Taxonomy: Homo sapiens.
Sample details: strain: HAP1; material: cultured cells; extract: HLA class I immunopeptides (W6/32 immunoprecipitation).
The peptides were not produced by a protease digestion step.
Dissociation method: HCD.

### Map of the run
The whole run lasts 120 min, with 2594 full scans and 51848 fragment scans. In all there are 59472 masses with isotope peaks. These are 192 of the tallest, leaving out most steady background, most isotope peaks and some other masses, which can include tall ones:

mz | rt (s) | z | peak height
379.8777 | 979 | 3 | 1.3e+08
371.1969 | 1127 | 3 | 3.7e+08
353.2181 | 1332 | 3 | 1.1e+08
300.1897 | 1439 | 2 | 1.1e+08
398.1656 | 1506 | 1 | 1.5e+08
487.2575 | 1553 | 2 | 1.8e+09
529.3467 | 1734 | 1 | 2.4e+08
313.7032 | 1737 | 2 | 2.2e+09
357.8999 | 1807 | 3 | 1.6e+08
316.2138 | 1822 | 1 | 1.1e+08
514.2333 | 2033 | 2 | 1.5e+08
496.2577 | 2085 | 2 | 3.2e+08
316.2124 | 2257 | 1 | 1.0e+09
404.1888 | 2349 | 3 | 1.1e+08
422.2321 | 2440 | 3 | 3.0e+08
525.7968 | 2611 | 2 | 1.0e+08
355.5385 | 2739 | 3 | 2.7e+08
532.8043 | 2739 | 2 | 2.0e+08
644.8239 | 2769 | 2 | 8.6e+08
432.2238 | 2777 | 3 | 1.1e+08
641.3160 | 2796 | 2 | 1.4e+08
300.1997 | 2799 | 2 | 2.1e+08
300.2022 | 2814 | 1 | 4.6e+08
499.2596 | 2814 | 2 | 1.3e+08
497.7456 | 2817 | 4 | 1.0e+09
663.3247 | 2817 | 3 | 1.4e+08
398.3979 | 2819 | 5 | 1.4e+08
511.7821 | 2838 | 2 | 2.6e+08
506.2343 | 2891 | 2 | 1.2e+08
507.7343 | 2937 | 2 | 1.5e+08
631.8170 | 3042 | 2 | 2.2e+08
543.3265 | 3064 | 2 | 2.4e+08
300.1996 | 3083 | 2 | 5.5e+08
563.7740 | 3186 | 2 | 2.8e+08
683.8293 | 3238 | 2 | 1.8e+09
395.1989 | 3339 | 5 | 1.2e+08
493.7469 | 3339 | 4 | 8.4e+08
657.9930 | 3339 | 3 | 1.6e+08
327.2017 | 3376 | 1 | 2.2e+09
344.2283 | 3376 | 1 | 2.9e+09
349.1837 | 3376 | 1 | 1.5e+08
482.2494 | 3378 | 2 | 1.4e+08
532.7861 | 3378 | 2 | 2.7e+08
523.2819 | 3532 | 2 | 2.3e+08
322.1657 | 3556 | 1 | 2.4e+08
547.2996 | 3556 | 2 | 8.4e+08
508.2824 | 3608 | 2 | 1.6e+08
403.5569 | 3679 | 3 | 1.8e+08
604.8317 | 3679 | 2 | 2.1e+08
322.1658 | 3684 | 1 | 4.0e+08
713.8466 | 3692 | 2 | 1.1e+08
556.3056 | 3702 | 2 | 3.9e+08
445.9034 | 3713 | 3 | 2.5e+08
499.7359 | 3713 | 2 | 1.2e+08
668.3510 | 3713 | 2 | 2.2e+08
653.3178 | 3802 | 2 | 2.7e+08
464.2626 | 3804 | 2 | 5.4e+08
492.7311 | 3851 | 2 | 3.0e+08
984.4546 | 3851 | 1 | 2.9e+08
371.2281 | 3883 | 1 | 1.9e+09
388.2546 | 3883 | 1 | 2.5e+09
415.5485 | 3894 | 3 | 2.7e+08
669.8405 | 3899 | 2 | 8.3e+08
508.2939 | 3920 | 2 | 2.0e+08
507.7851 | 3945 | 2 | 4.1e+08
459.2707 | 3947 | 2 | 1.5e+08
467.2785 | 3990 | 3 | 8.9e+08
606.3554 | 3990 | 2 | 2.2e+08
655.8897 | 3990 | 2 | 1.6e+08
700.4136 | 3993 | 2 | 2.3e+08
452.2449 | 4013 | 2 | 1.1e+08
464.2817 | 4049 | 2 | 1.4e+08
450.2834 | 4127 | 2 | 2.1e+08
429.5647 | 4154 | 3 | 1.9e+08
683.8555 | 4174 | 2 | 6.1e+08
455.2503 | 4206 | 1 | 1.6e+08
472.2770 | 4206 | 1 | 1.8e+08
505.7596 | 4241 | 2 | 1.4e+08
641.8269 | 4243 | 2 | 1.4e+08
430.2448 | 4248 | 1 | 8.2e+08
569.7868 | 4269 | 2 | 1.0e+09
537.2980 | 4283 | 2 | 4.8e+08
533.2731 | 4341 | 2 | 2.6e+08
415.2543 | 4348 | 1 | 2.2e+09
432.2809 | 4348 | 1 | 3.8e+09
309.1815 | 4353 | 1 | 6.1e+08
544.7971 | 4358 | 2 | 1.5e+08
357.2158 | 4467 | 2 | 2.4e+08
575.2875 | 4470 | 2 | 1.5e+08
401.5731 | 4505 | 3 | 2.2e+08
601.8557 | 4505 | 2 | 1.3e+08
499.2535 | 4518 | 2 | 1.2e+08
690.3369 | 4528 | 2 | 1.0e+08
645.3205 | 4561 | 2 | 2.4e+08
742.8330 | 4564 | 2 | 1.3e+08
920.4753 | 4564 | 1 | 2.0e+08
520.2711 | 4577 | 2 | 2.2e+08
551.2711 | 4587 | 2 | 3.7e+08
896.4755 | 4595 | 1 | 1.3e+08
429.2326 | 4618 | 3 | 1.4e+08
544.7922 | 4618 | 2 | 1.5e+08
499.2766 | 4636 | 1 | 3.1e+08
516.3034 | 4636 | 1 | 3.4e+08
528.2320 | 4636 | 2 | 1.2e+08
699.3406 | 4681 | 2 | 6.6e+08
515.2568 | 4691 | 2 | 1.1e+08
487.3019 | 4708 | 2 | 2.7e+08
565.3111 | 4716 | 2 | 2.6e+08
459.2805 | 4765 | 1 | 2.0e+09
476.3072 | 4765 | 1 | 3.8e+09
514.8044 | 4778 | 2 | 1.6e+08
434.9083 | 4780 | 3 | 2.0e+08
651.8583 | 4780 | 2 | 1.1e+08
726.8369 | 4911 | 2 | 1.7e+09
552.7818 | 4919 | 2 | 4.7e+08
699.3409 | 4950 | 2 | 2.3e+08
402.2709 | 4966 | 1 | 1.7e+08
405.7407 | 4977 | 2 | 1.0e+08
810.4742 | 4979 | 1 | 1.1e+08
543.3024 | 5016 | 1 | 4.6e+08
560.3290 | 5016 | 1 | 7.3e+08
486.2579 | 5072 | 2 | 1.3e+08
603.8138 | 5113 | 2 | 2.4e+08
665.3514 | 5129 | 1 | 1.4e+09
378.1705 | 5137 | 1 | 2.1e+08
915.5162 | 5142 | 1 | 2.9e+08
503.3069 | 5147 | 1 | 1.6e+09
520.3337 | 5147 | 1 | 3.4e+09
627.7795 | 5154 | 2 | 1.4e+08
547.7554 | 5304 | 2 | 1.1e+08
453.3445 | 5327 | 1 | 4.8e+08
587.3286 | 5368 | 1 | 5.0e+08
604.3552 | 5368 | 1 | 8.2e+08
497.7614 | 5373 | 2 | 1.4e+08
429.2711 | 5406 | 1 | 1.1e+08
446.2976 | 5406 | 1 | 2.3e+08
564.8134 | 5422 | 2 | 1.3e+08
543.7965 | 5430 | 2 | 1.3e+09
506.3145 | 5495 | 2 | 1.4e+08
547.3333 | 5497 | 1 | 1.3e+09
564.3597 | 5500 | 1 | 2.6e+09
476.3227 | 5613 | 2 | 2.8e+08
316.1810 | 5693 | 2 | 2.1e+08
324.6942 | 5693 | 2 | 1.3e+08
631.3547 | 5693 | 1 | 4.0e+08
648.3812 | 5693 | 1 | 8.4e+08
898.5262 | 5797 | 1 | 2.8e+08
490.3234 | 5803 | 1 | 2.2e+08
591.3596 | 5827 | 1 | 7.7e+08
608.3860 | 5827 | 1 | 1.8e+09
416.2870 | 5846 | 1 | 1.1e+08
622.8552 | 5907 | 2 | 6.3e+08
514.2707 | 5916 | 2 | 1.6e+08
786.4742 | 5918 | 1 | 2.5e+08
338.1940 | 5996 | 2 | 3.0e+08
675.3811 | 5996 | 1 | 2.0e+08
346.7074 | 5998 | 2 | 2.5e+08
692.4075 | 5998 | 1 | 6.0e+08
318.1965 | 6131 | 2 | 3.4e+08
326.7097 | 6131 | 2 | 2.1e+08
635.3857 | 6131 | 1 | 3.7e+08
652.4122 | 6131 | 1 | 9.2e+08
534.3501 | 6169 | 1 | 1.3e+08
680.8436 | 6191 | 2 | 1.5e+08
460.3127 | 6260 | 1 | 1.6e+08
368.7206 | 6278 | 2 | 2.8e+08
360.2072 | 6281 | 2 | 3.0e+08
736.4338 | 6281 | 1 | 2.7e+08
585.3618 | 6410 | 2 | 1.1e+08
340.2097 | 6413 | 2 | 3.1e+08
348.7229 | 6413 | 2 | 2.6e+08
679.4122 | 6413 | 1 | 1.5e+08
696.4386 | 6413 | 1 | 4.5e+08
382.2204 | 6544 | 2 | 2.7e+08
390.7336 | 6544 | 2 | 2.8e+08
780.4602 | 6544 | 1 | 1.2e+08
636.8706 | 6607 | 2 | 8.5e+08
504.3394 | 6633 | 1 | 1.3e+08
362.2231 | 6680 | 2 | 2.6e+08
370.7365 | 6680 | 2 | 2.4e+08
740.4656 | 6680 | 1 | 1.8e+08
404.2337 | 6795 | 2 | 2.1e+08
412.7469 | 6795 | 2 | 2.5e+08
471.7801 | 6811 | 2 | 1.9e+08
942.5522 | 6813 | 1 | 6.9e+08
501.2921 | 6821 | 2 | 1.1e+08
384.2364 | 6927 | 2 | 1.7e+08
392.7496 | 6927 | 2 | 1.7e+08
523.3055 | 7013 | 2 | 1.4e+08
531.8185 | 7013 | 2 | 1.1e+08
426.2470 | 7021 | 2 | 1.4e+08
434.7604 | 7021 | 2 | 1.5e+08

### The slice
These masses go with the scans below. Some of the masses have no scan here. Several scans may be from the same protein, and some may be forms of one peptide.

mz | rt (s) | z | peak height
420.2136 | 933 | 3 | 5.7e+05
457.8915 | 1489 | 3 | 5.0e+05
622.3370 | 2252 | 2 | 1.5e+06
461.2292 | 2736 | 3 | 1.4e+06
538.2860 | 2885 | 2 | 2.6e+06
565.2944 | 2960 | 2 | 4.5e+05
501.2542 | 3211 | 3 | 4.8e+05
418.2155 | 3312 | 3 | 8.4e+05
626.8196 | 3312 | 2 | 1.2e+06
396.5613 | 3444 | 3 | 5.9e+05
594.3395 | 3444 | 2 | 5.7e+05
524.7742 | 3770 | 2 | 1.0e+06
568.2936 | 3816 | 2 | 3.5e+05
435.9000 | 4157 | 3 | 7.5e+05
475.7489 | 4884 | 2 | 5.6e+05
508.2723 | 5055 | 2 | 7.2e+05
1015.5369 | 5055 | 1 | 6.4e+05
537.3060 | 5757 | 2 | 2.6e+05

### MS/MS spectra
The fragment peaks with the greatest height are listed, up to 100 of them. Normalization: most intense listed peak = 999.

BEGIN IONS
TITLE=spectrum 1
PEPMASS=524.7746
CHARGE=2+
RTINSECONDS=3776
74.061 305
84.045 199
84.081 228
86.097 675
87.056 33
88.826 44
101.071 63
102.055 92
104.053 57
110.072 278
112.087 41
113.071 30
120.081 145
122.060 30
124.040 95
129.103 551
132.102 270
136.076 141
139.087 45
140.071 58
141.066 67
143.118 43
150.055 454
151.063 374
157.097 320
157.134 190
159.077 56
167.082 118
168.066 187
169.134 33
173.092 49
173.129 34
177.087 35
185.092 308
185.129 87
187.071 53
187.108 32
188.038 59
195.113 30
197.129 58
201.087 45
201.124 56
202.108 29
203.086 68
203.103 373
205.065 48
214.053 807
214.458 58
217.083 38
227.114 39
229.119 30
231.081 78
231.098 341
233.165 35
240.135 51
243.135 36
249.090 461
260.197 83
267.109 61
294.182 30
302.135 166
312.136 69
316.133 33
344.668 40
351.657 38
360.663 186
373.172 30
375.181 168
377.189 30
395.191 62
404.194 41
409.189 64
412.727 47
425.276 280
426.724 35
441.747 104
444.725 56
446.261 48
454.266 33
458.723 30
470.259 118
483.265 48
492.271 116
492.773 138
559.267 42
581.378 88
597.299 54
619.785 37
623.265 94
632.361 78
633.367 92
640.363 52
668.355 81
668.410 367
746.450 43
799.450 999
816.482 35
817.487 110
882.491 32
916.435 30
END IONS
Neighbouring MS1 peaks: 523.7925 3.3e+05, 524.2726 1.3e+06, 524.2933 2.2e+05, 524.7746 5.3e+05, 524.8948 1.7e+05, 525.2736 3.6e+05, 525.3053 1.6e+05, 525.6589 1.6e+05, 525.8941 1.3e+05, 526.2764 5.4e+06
Hits: unidentified

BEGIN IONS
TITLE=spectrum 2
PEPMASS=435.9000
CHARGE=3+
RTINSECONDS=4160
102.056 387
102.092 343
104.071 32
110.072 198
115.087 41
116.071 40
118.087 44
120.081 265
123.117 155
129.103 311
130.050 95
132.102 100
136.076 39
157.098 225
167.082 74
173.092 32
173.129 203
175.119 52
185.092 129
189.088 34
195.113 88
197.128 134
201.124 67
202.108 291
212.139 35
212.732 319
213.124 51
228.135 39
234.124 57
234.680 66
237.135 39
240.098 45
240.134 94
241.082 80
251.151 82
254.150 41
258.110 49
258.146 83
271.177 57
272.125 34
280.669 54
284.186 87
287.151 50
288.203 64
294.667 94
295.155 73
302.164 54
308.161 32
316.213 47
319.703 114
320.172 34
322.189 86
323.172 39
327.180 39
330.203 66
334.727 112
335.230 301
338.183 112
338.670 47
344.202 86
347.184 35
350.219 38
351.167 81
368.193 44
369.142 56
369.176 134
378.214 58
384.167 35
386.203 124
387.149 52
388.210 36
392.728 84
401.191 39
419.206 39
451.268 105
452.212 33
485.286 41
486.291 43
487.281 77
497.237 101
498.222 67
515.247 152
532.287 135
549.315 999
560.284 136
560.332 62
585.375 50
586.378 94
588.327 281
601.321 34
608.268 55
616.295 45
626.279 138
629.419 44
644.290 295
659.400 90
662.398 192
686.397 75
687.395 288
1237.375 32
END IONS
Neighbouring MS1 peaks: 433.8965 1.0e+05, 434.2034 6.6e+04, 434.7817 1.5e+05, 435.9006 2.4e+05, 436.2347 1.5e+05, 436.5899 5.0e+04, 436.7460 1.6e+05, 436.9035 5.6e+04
Hits:
  KEQEEINFRL - confident
Fragment assignments: 102.056: E immonium, 120.081: F immonium, 132.102: y1, 185.092: b3-17(2+), 240.134: b2-18, 258.146: b2, 271.177: y2-17, 288.203: y2, 368.193: b3-18, 369.142: int(EQE-18), 369.176: b3-17, 386.203: b3, 387.149: int(EQE), 497.237: b4-18, 498.222: b4-17, 515.247: b4, 532.287: y4-17, 549.315: y4, 616.295: a5, 626.279: b5-18, 644.290: b5, 662.398: y5

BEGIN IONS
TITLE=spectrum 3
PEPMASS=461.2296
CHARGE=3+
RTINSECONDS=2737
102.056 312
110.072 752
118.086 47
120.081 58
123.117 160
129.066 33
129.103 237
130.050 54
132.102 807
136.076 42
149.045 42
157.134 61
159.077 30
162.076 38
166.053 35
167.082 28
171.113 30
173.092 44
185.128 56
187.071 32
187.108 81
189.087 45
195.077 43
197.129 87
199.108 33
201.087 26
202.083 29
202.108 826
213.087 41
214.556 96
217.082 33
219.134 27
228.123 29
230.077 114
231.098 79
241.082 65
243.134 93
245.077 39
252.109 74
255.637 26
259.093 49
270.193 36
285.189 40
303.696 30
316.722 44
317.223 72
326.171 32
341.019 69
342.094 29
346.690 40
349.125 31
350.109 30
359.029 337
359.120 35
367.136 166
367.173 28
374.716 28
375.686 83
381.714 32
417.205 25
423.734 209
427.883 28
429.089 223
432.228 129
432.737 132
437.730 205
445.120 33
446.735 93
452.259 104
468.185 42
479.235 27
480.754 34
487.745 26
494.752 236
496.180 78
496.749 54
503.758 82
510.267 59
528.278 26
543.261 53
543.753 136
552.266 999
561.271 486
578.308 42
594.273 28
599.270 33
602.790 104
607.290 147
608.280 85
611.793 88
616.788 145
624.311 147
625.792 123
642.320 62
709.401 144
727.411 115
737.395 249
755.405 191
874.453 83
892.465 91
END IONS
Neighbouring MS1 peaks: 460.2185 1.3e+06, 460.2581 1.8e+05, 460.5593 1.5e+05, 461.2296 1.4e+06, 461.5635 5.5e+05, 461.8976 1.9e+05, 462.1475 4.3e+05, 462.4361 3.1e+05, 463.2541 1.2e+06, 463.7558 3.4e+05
Hits:
  EEIRNIHNDEL - confident
Fragment assignments: 102.056: a1, 110.072: H immonium, 132.102: y1, 202.083: int(ND-28), 217.082: int(DE-28), 230.077: int(ND), 231.098: a2, 241.082: b2-18, 243.134: y2-18, 245.077: int(DE), 252.109: int(HN), 255.637: b4-18(2+), 259.093: b2, 270.193: int(IR), 359.120: int(NDE), 367.136: int(HND), 437.730: b7-18(2+), 446.735: b7(2+), 479.235: int(NIHN), 494.752: b8-18(2+), 496.180: int(HNDE), 496.749: y8-18(2+), 503.758: b8(2+), 510.267: b4-18, 528.278: b4, 552.266: b9-18(2+), 561.271: b9(2+), 616.788: b10-18(2+), 624.311: b5-18, 625.792: b10(2+), 642.320: b5, 727.411: a6, 737.395: b6-18, 755.405: b6, 874.453: b7-18, 892.465: b7

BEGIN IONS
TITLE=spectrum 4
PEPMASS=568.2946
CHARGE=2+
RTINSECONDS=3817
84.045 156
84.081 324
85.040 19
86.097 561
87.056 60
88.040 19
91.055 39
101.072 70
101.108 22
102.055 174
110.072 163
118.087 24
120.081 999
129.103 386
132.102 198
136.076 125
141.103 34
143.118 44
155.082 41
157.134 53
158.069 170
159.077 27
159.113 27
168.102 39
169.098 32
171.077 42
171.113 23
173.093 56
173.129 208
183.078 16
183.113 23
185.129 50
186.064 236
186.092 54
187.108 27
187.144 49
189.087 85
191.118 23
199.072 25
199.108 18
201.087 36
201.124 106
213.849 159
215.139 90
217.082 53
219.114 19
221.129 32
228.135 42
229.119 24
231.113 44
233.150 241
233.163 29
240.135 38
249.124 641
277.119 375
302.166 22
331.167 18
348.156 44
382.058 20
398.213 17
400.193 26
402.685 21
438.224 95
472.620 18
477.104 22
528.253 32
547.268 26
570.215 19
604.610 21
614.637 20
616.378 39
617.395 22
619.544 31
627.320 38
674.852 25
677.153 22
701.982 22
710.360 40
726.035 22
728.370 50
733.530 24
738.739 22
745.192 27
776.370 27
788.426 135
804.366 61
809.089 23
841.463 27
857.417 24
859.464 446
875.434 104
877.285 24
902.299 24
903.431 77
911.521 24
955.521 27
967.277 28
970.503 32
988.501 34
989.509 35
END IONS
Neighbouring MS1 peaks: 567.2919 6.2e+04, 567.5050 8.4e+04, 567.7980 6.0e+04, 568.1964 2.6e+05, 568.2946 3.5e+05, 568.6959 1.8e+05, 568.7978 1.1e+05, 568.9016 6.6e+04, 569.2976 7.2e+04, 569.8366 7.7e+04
Hits:
  FEAGDRQVTL - confident
Fragment assignments: 84.045: E-18 immonium, 86.097: L/I immonium, 88.040: D immonium, 101.072: Q immonium, 102.055: E immonium, 120.081: F immonium, 132.102: y1, 173.093: int(EA-28), 173.129: int(VT-28), 183.078: int(EA-18), 183.113: int(VT-18), 201.087: int(EA), 201.124: int(VT), 215.139: y2-18, 228.135: int(QV), 233.150: y2, 249.124: a2, 277.119: b2, 348.156: b3, 400.193: int(DRQ), 402.685: b7(2+), 616.378: y5, 776.370: a7, 788.426: y7, 804.366: b7, 859.464: y8, 875.434: a8, 903.431: b8, 970.503: y9-18, 988.501: y9, 989.509: y9 M+1

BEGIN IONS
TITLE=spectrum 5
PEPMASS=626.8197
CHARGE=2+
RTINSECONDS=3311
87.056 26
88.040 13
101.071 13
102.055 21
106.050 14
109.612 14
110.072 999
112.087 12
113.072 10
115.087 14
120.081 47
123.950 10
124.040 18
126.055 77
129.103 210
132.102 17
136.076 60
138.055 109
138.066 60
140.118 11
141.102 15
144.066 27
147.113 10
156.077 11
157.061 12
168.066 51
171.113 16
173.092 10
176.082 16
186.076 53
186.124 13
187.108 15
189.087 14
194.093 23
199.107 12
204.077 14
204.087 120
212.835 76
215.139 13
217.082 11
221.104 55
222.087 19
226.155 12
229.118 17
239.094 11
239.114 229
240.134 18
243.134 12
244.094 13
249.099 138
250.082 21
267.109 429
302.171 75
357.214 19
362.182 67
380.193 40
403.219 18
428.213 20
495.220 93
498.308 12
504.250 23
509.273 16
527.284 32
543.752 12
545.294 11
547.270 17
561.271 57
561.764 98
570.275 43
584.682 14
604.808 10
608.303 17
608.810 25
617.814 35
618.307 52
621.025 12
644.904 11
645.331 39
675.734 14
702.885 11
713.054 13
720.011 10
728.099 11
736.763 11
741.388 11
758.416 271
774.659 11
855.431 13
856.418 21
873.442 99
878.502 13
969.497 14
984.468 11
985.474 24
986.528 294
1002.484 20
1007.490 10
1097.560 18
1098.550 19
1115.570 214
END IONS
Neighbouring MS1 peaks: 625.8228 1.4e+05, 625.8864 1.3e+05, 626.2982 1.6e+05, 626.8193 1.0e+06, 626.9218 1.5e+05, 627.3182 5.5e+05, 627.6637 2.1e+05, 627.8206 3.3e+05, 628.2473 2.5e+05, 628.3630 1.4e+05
Hits:
  HELDLRENNL - confident
Fragment assignments: 87.056: N immonium, 88.040: D immonium, 102.055: E immonium, 110.072: H immonium, 112.087: R-17 immonium, 132.102: y1, 215.139: int(EL-28), 229.118: y2-17, 239.114: a2, 243.134: int(EL), 244.094: int(EN), 249.099: b2-18, 267.109: b2, 362.182: b3-18, 380.193: b3, 495.220: b4, 498.308: int(LDLR), 504.250: b8(2+), 561.271: b9(2+), 608.303: b5, 617.814: precursor-18(2+), 618.307: precursor-17(2+), 645.331: y5, 741.388: y6-17, 758.416: y6, 855.431: y7-18, 856.418: y7-17, 873.442: y7, 969.497: y8-17, 986.528: y8, 1007.490: b8, 1097.560: y9-18, 1098.550: y9-17, 1115.570: y9

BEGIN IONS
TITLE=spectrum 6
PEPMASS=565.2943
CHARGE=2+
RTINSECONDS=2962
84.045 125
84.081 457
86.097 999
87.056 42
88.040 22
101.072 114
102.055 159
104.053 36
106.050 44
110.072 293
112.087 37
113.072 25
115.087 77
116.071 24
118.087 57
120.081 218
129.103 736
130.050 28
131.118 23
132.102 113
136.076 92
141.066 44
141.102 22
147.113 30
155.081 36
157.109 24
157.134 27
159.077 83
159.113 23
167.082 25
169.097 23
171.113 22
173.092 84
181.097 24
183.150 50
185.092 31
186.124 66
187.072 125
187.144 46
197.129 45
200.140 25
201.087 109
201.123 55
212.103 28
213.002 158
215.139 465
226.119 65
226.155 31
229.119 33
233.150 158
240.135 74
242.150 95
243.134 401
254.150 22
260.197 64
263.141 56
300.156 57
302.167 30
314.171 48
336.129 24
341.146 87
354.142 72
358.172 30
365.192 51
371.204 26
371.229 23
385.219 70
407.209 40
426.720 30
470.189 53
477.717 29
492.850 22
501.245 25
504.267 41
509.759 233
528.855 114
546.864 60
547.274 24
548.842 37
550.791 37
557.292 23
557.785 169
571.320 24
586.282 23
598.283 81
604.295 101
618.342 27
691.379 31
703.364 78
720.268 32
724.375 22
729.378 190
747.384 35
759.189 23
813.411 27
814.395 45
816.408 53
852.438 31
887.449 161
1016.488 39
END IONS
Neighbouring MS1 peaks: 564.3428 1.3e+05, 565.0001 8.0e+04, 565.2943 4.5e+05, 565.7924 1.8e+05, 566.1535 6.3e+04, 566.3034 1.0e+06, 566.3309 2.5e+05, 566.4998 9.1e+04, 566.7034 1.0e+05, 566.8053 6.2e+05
Hits:
  LEASPQDEKL - confident
Fragment assignments: 84.045: E-18 immonium, 84.081: K-17 immonium, 86.097: L/I immonium, 88.040: D immonium, 101.072: Q immonium, 102.055: E immonium, 132.102: y1, 215.139: a2, 243.134: b2, 260.197: y2, 314.171: b3, 341.146: int(PQD), 365.192: y6(2+), 371.229: y3-18, 470.189: int(PQDE), 504.267: y4, 598.283: int(PQDEK), 729.378: y6, 816.408: y7, 887.449: y8, 1016.488: y9

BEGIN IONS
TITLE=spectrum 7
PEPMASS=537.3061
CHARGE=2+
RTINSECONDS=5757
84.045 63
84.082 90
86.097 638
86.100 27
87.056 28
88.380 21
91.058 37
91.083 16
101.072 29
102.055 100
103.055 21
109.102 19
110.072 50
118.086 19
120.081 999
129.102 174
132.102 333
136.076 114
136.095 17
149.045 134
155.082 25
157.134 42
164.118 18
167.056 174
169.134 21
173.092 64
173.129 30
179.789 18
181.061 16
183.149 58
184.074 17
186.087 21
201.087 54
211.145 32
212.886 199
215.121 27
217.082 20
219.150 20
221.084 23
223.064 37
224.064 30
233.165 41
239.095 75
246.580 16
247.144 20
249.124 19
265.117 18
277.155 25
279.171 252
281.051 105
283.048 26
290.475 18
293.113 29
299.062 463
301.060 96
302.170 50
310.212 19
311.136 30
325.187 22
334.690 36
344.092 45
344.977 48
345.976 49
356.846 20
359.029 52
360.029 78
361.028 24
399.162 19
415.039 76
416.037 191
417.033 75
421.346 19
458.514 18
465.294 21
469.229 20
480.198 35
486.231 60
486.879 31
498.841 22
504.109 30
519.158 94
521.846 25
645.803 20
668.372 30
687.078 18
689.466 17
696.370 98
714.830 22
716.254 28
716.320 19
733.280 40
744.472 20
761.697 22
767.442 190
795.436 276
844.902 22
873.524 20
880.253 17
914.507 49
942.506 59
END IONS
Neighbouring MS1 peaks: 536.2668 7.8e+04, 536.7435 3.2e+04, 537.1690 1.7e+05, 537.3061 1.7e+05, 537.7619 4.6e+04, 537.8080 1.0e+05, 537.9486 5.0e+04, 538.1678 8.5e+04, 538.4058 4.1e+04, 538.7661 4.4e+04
Hits:
  AEERPLVFL - confident
Fragment assignments: 84.045: E-18 immonium, 86.097: L/I immonium, 102.055: E immonium, 120.081: F immonium, 132.102: y1, 173.092: a2, 201.087: b2, 279.171: y2, 310.212: int(PLV), 486.231: b4, 668.372: a6, 696.370: b6, 744.472: y6, 767.442: a7, 795.436: b7, 873.524: y7, 914.507: a8, 942.506: b8

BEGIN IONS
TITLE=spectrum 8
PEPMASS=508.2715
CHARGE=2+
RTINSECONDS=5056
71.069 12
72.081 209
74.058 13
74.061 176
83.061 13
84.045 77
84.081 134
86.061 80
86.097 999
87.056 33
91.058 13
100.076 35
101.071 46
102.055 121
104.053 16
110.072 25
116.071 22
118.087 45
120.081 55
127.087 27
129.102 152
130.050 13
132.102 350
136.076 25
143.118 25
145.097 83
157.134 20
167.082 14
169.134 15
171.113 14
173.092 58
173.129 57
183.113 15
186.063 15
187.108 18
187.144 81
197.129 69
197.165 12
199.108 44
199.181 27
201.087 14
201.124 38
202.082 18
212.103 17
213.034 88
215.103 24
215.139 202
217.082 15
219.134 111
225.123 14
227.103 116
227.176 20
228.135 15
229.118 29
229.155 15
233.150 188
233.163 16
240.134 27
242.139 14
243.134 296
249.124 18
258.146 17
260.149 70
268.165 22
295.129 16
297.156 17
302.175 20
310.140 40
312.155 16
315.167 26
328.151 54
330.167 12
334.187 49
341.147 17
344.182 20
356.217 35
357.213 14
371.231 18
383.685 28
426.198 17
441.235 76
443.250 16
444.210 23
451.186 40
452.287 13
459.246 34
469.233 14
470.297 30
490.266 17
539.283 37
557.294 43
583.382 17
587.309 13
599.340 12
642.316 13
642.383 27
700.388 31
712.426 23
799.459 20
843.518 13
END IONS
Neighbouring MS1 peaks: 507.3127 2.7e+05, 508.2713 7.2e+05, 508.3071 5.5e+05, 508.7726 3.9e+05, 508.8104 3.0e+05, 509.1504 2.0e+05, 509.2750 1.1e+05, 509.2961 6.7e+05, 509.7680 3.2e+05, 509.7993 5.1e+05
Hits:
  LEISNPETL - confident
Fragment assignments: 74.061: T immonium, 84.045: E-18 immonium, 86.097: L/I immonium, 87.056: N immonium, 102.055: E immonium, 132.102: y1, 173.129: int(IS-28), 183.113: int(IS-18), 199.108: int(PE-28), 201.124: int(IS), 202.082: int(SN), 212.103: int(NP), 215.139: a2, 225.123: b2-18, 227.103: int(PE), 233.150: y2, 243.134: b2, 297.156: int(ISN-18), 310.140: int(PET-18), 312.155: int(EIS-18), 315.167: int(ISN), 328.151: int(PET), 330.167: int(EIS), 341.147: int(NPE), 344.182: y3-18, 356.217: b3, 441.235: y4-18, 443.250: b4, 444.210: int(EISN), 459.246: y4, 539.283: b5-18, 557.294: b5, 642.316: y6-18

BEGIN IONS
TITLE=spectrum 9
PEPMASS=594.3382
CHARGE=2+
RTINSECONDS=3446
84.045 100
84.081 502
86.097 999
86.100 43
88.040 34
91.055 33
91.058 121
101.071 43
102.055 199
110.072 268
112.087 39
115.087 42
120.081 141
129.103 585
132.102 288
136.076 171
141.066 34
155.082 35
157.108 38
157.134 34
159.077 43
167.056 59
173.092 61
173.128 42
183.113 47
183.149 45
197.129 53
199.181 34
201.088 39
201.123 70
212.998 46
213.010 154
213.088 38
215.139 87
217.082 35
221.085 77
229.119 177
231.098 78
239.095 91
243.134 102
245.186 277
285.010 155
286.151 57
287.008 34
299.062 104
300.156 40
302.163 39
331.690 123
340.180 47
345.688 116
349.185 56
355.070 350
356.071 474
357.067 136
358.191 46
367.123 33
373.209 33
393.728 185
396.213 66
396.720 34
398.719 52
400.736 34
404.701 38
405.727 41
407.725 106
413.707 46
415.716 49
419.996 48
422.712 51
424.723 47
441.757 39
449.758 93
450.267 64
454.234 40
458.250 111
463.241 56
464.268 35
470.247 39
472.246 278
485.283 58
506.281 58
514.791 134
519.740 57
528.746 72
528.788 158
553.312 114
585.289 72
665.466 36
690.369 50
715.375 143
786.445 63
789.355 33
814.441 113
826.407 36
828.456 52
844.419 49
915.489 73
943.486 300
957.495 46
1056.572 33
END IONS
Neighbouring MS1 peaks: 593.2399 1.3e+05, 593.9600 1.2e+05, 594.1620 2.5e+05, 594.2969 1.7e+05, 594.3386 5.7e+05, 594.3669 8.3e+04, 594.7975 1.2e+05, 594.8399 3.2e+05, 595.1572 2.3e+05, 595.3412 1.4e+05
Hits:
  REKATEVELL - confident
Fragment assignments: 84.045: E-18 immonium, 84.081: K-17 immonium, 86.097: L/I immonium, 102.055: E immonium, 112.087: R-17 immonium, 132.102: y1, 245.186: y2, 286.151: b2, 349.185: b6-18(2+), 358.191: b6(2+), 398.719: b7-18(2+), 407.725: b7(2+), 463.241: b8-18(2+), 472.246: b8(2+), 485.283: b4, 528.788: b9(2+), 715.375: b6, 786.445: a7, 814.441: b7, 915.489: a8, 943.486: b8, 1056.572: b9

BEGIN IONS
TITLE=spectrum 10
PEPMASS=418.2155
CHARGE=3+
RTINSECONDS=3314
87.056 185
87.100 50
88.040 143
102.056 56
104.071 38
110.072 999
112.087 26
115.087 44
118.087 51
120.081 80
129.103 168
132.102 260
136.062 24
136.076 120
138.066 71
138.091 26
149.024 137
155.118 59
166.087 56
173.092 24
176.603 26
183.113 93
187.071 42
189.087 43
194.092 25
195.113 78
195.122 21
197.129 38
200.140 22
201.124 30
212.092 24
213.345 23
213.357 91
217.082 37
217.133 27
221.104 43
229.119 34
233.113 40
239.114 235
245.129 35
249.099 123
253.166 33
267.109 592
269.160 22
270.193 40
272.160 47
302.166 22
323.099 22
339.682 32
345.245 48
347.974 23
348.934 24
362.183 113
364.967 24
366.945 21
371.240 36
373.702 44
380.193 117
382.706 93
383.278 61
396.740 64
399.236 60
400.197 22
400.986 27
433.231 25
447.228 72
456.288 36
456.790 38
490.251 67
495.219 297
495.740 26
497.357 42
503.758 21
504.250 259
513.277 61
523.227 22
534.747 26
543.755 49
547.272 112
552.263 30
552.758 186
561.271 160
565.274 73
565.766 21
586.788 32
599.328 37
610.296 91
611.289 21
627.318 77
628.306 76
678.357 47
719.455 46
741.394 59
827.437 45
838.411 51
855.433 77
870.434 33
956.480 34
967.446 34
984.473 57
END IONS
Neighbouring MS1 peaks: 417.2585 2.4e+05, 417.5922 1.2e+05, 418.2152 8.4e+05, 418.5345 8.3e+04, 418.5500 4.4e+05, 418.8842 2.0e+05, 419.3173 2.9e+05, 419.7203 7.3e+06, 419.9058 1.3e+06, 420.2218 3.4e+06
Same neutral mass as scan 5, at another charge and at about the same time. Shared peaks include that scan's b2, b3, b4, b8(2+), b9(2+) and y1.
Hits:
  HELDLRENNL - confident
Fragment assignments: 87.056: N immonium, 88.040: D immonium, 102.056: E immonium, 110.072: H immonium, 112.087: R-17 immonium, 132.102: y1, 229.119: y2-17, 239.114: a2, 249.099: b2-18, 267.109: b2, 270.193: int(LR), 362.183: b3-18, 373.702: b6-18(2+), 380.193: b3, 382.706: b6(2+), 399.236: int(LRE), 400.197: int(REN), 447.228: b7(2+), 495.219: b4, 495.740: b8-17(2+), 504.250: b8(2+), 513.277: int(LREN), 552.263: b9-18(2+), 552.758: b9-17(2+), 561.271: b9(2+), 627.318: y5-18, 628.306: y5-17, 741.394: y6-17, 855.433: y7-18

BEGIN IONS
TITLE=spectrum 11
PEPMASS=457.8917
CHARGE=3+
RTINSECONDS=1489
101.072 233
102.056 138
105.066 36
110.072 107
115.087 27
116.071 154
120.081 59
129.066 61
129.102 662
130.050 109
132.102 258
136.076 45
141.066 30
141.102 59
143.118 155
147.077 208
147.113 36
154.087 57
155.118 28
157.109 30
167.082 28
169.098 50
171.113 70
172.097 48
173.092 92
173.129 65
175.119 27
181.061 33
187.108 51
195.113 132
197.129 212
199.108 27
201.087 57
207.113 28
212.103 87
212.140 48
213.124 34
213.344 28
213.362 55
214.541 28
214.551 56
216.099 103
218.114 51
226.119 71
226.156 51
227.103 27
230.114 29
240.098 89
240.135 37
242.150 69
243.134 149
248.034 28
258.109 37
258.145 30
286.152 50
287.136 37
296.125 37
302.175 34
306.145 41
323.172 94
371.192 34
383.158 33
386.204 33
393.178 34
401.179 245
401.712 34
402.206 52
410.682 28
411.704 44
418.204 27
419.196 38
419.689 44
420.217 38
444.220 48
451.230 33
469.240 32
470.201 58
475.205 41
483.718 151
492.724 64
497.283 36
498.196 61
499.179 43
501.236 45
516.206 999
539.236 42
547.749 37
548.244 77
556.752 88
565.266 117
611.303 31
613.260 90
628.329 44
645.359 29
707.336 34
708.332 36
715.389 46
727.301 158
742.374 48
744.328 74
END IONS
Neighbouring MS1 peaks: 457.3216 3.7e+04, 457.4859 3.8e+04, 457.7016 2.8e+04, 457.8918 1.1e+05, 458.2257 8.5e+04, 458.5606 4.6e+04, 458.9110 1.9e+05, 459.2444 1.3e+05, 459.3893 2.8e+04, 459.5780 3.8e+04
Hits:
  REDDPNKEQQL - confident
Fragment assignments: 101.072: Q immonium, 102.056: E immonium, 132.102: y1, 242.150: y2-18, 243.134: y2-17, 286.152: b2, 371.192: y3-17, 386.204: int(KEQ), 401.179: b3, 419.196: b7-18(2+), 419.689: b7-17(2+), 420.217: y7-17(2+), 469.240: int(PNKE), 483.718: b8-18(2+), 492.724: b8(2+), 498.196: b4-18, 499.179: b4-17, 516.206: b4, 547.749: b9-18(2+), 548.244: b9-17(2+), 556.752: b9(2+), 613.260: b5, 628.329: y5-17, 645.359: y5, 727.301: b6, 742.374: y6-17

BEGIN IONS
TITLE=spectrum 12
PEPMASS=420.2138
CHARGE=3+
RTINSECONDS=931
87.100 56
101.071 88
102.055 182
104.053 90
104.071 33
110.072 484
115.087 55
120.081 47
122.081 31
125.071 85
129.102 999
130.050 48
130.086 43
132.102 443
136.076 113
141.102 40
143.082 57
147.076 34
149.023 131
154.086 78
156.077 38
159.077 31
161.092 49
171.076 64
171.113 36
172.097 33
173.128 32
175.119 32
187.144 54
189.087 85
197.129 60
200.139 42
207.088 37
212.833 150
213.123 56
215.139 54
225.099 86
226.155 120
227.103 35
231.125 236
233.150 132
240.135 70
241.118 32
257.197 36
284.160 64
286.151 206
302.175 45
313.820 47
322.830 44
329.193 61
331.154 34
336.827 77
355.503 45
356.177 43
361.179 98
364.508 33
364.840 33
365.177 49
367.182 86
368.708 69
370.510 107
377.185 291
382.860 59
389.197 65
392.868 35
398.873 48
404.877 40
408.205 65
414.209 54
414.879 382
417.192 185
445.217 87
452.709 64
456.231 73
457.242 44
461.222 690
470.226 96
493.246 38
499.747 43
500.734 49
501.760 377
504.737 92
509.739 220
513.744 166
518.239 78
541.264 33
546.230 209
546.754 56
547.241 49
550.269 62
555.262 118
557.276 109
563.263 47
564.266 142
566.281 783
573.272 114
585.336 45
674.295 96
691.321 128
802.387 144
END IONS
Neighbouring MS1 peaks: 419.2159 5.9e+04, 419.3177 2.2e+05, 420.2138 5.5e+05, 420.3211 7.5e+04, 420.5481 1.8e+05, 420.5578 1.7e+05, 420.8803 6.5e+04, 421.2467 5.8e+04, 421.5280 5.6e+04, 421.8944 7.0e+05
Hits:
  REMEQKHSTI - confident
Fragment assignments: 101.071: Q immonium, 102.055: E immonium, 104.053: M immonium, 110.072: H immonium, 132.102: y1, 215.139: y2-18, 233.150: y2, 286.151: b2, 302.175: y3-18, 389.197: a3, 414.209: precursor-18(3+), 417.192: b3, 457.242: y4, 461.222: b7-18(2+), 470.226: b7(2+), 504.737: b8-18(2+), 513.744: b8(2+), 518.239: a4, 546.230: b4, 555.262: b9-18(2+), 564.266: b9(2+), 585.336: y5, 674.295: b5, 802.387: b6

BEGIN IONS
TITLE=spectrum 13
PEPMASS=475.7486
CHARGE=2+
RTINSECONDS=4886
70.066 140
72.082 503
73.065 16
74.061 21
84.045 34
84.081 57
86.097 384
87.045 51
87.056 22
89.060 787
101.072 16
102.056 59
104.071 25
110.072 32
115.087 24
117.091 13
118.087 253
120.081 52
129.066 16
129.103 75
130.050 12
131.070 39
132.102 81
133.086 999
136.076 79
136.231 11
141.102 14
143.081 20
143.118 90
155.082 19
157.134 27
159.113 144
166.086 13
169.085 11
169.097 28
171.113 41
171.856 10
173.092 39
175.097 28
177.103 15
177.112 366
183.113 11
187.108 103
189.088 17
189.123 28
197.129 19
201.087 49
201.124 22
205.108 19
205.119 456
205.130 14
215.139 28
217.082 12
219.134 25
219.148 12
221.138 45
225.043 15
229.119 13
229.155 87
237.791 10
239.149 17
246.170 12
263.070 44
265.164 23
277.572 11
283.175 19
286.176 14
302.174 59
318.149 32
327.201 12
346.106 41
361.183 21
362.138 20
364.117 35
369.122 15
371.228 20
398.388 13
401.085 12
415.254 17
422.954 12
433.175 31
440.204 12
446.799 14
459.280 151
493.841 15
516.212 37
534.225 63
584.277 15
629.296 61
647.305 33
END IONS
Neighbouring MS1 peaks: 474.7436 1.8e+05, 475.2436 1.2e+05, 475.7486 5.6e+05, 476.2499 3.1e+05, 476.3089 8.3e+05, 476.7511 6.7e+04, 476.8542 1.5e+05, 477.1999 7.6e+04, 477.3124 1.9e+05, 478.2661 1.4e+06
Hits:
  AVM[Oxidation]DTLVSV - confident
Fragment assignments: 72.082: V immonium, 74.061: T immonium, 86.097: L/I immonium, 118.087: y1, 143.118: a2, 171.113: b2, 187.108: y2-18, 205.119: y2, 286.176: y3-18, 318.149: b3, 346.106: int(M[Oxidation]DT-18), 362.138: int(VM[Oxidation]D), 364.117: int(M[Oxidation]DT), 433.175: b4, 516.212: b5-18, 534.225: b5, 629.296: b6-18, 647.305: b6

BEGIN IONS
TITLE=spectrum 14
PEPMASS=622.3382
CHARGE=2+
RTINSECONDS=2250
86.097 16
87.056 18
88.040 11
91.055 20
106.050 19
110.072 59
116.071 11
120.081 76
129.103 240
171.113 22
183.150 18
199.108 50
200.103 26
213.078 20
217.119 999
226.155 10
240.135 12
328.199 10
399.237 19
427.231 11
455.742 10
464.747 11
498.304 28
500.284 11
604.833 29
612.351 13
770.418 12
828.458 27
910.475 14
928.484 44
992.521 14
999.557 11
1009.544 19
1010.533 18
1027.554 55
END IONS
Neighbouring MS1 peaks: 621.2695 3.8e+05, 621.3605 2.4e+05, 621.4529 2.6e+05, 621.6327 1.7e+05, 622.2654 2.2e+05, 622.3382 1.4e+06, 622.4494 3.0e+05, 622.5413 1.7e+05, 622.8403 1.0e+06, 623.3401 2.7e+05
Hits:
  AQKAVNSATGVPT - confident
Fragment assignments: 87.056: N immonium, 171.113: int(AV), 199.108: y2-18, 200.103: b2, 217.119: y2, 328.199: b3, 399.237: b4, 427.231: b9-18(2+), 455.742: b10-18(2+), 464.747: b10(2+), 498.304: b5, 612.351: b6, 770.418: b8, 910.475: b10-18, 928.484: b10, 999.557: a11, 1009.544: b11-18, 1010.533: b11-17, 1027.554: b11

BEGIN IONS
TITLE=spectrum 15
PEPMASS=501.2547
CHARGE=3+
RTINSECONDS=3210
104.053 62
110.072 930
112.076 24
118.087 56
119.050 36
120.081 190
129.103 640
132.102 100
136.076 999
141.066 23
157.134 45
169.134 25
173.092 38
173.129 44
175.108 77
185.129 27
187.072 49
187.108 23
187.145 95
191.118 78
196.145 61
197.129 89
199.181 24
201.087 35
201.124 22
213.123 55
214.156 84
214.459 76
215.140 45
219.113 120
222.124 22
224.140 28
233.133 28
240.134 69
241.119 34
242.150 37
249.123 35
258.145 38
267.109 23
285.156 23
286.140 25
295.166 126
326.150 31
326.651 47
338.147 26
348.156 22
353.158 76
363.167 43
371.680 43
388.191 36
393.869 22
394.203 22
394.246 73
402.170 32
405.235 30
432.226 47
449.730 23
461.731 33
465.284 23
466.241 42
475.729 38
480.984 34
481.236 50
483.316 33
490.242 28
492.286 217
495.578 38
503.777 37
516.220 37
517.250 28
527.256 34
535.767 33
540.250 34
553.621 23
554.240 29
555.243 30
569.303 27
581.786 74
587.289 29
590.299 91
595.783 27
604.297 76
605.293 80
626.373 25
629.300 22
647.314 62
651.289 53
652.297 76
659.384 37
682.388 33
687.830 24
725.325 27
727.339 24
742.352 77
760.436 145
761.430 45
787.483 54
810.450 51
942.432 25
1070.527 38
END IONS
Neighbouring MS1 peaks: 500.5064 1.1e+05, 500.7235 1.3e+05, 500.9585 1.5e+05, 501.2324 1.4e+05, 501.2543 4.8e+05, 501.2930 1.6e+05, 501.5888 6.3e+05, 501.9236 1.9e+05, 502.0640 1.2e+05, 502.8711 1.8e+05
Hits:
  KEFAEHITNHYL - confident
Fragment assignments: 110.072: H immonium, 120.081: F immonium, 132.102: y1, 136.076: Y immonium, 173.092: int(AE-28), 187.145: int(IT-28), 191.118: int(FA-28), 197.129: int(IT-18), 201.087: int(AE), 215.140: int(IT), 219.113: int(FA), 240.134: b2-18, 241.119: b2-17, 258.145: b2, 267.109: int(EH), 295.166: y2, 338.147: int(AEH), 348.156: int(EFA), 353.158: int(TNH), 363.167: b6-17(2+), 371.680: b6(2+), 388.191: b3-17, 432.226: y3, 466.241: int(HITN), 495.578: precursor-17(3+), 516.220: int(TNHY), 527.256: b9-17(2+), 535.767: b9(2+), 587.289: b5-18, 595.783: b10-17(2+), 604.297: b10(2+), 605.293: b5, 629.300: y5-18, 647.314: y5, 725.325: b6-17, 742.352: b6, 1070.527: b9

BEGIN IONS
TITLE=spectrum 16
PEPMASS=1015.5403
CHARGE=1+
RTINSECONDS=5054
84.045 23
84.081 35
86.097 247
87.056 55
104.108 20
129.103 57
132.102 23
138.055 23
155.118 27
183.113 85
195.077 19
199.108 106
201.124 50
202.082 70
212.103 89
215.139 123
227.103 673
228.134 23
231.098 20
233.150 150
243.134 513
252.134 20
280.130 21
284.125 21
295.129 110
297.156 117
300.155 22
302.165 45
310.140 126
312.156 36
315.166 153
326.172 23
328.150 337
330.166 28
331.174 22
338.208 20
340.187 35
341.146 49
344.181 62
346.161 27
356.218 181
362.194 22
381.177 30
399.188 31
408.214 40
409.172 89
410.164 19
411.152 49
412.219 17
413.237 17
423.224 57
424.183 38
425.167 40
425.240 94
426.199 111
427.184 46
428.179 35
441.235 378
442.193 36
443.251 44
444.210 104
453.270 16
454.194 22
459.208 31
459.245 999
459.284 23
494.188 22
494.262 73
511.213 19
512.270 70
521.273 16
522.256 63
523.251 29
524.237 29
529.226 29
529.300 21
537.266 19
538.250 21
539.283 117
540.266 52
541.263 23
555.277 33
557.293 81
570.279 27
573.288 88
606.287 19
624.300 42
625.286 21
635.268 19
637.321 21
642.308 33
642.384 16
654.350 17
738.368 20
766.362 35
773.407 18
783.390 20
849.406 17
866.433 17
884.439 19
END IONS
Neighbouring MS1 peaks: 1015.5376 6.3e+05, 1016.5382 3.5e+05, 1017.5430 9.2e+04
The same neutral mass as scan 8, at another charge and at about the same time. The peaks in common include scan 8's b2, b3, b4, b5, y1, y2 and y4.
Hits:
  LEISNPETL - confident
Fragment assignments: 84.045: E-18 immonium, 86.097: L/I immonium, 87.056: N immonium, 132.102: y1, 183.113: int(IS-18), 199.108: int(PE-28), 201.124: int(IS), 202.082: int(SN), 212.103: int(NP), 215.139: a2, 227.103: int(PE), 231.098: int(ET), 233.150: y2, 243.134: b2, 297.156: int(ISN-18), 310.140: int(PET-18), 312.156: int(EIS-18), 315.166: int(ISN), 328.150: int(PET), 330.166: int(EIS), 341.146: int(NPE), 344.181: y3-18, 356.218: b3, 362.194: y3, 412.219: int(ISNP), 425.240: b4-18, 428.179: int(SNPE), 441.235: y4-18, 442.193: int(NPET), 443.251: b4, 444.210: int(EISN), 459.245: y4, 529.300: a5, 539.283: b5-18, 540.266: b5-17, 555.277: y5-18, 557.293: b5, 573.288: y5, 637.321: b6-17, 642.308: y6-18, 654.350: b6, 766.362: b7-17, 773.407: y7, 783.390: b7, 866.433: b8-18, 884.439: b8

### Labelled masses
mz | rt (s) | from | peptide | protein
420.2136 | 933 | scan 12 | REMEQKHSTI | ACAP2
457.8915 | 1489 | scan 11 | REDDPNKEQQL | ENOX2
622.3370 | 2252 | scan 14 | AQKAVNSATGVPT | PABPC1
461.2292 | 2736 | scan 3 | EEIRNIHNDEL | ENOX2
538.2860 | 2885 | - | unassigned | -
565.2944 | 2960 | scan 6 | LEASPQDEKL | TTBK2
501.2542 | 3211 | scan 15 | KEFAEHITNHYL | DAB2IP
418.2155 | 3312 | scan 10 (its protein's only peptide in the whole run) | HELDLRENNL | LRRC8B (rests on one peptide)
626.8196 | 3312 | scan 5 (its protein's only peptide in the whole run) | HELDLRENNL | LRRC8B (rests on one peptide)
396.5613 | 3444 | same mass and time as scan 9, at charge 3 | REKATEVELL | RAB11FIP4
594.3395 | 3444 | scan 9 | REKATEVELL | RAB11FIP4
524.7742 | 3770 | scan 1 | unassigned | -
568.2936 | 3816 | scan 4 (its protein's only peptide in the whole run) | FEAGDRQVTL | KLHDC4 (rests on one peptide)
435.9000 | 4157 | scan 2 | KEQEEINFRL | RAB11FIP4
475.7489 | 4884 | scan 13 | AVM[Oxidation]DTLVSV | ZZEF1
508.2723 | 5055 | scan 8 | LEISNPETL | DAB2IP
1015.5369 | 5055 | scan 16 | LEISNPETL | DAB2IP
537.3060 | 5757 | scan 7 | AEERPLVFL | MIS18A

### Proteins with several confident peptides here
- Scans 2 and 9: 2 peptides of Rab11 family-interacting protein 4 (RAB11FIP4, Q86YS3). These scans cover residues 413-422 and 605-614 of its 637 residues.
- Scans 3 and 11: 2 peptides of Ecto-NOX disulfide-thiol exchanger 2 (ENOX2, Q16206). These scans cover residues 367-377 and 444-454 of its 610 residues.
- Scans 8, 15 and 16: 2 peptides of Disabled homolog 2-interacting protein (DAB2IP, Q5VWQ8). These scans cover residues 346-357 and 593-601 of its 1189 residues.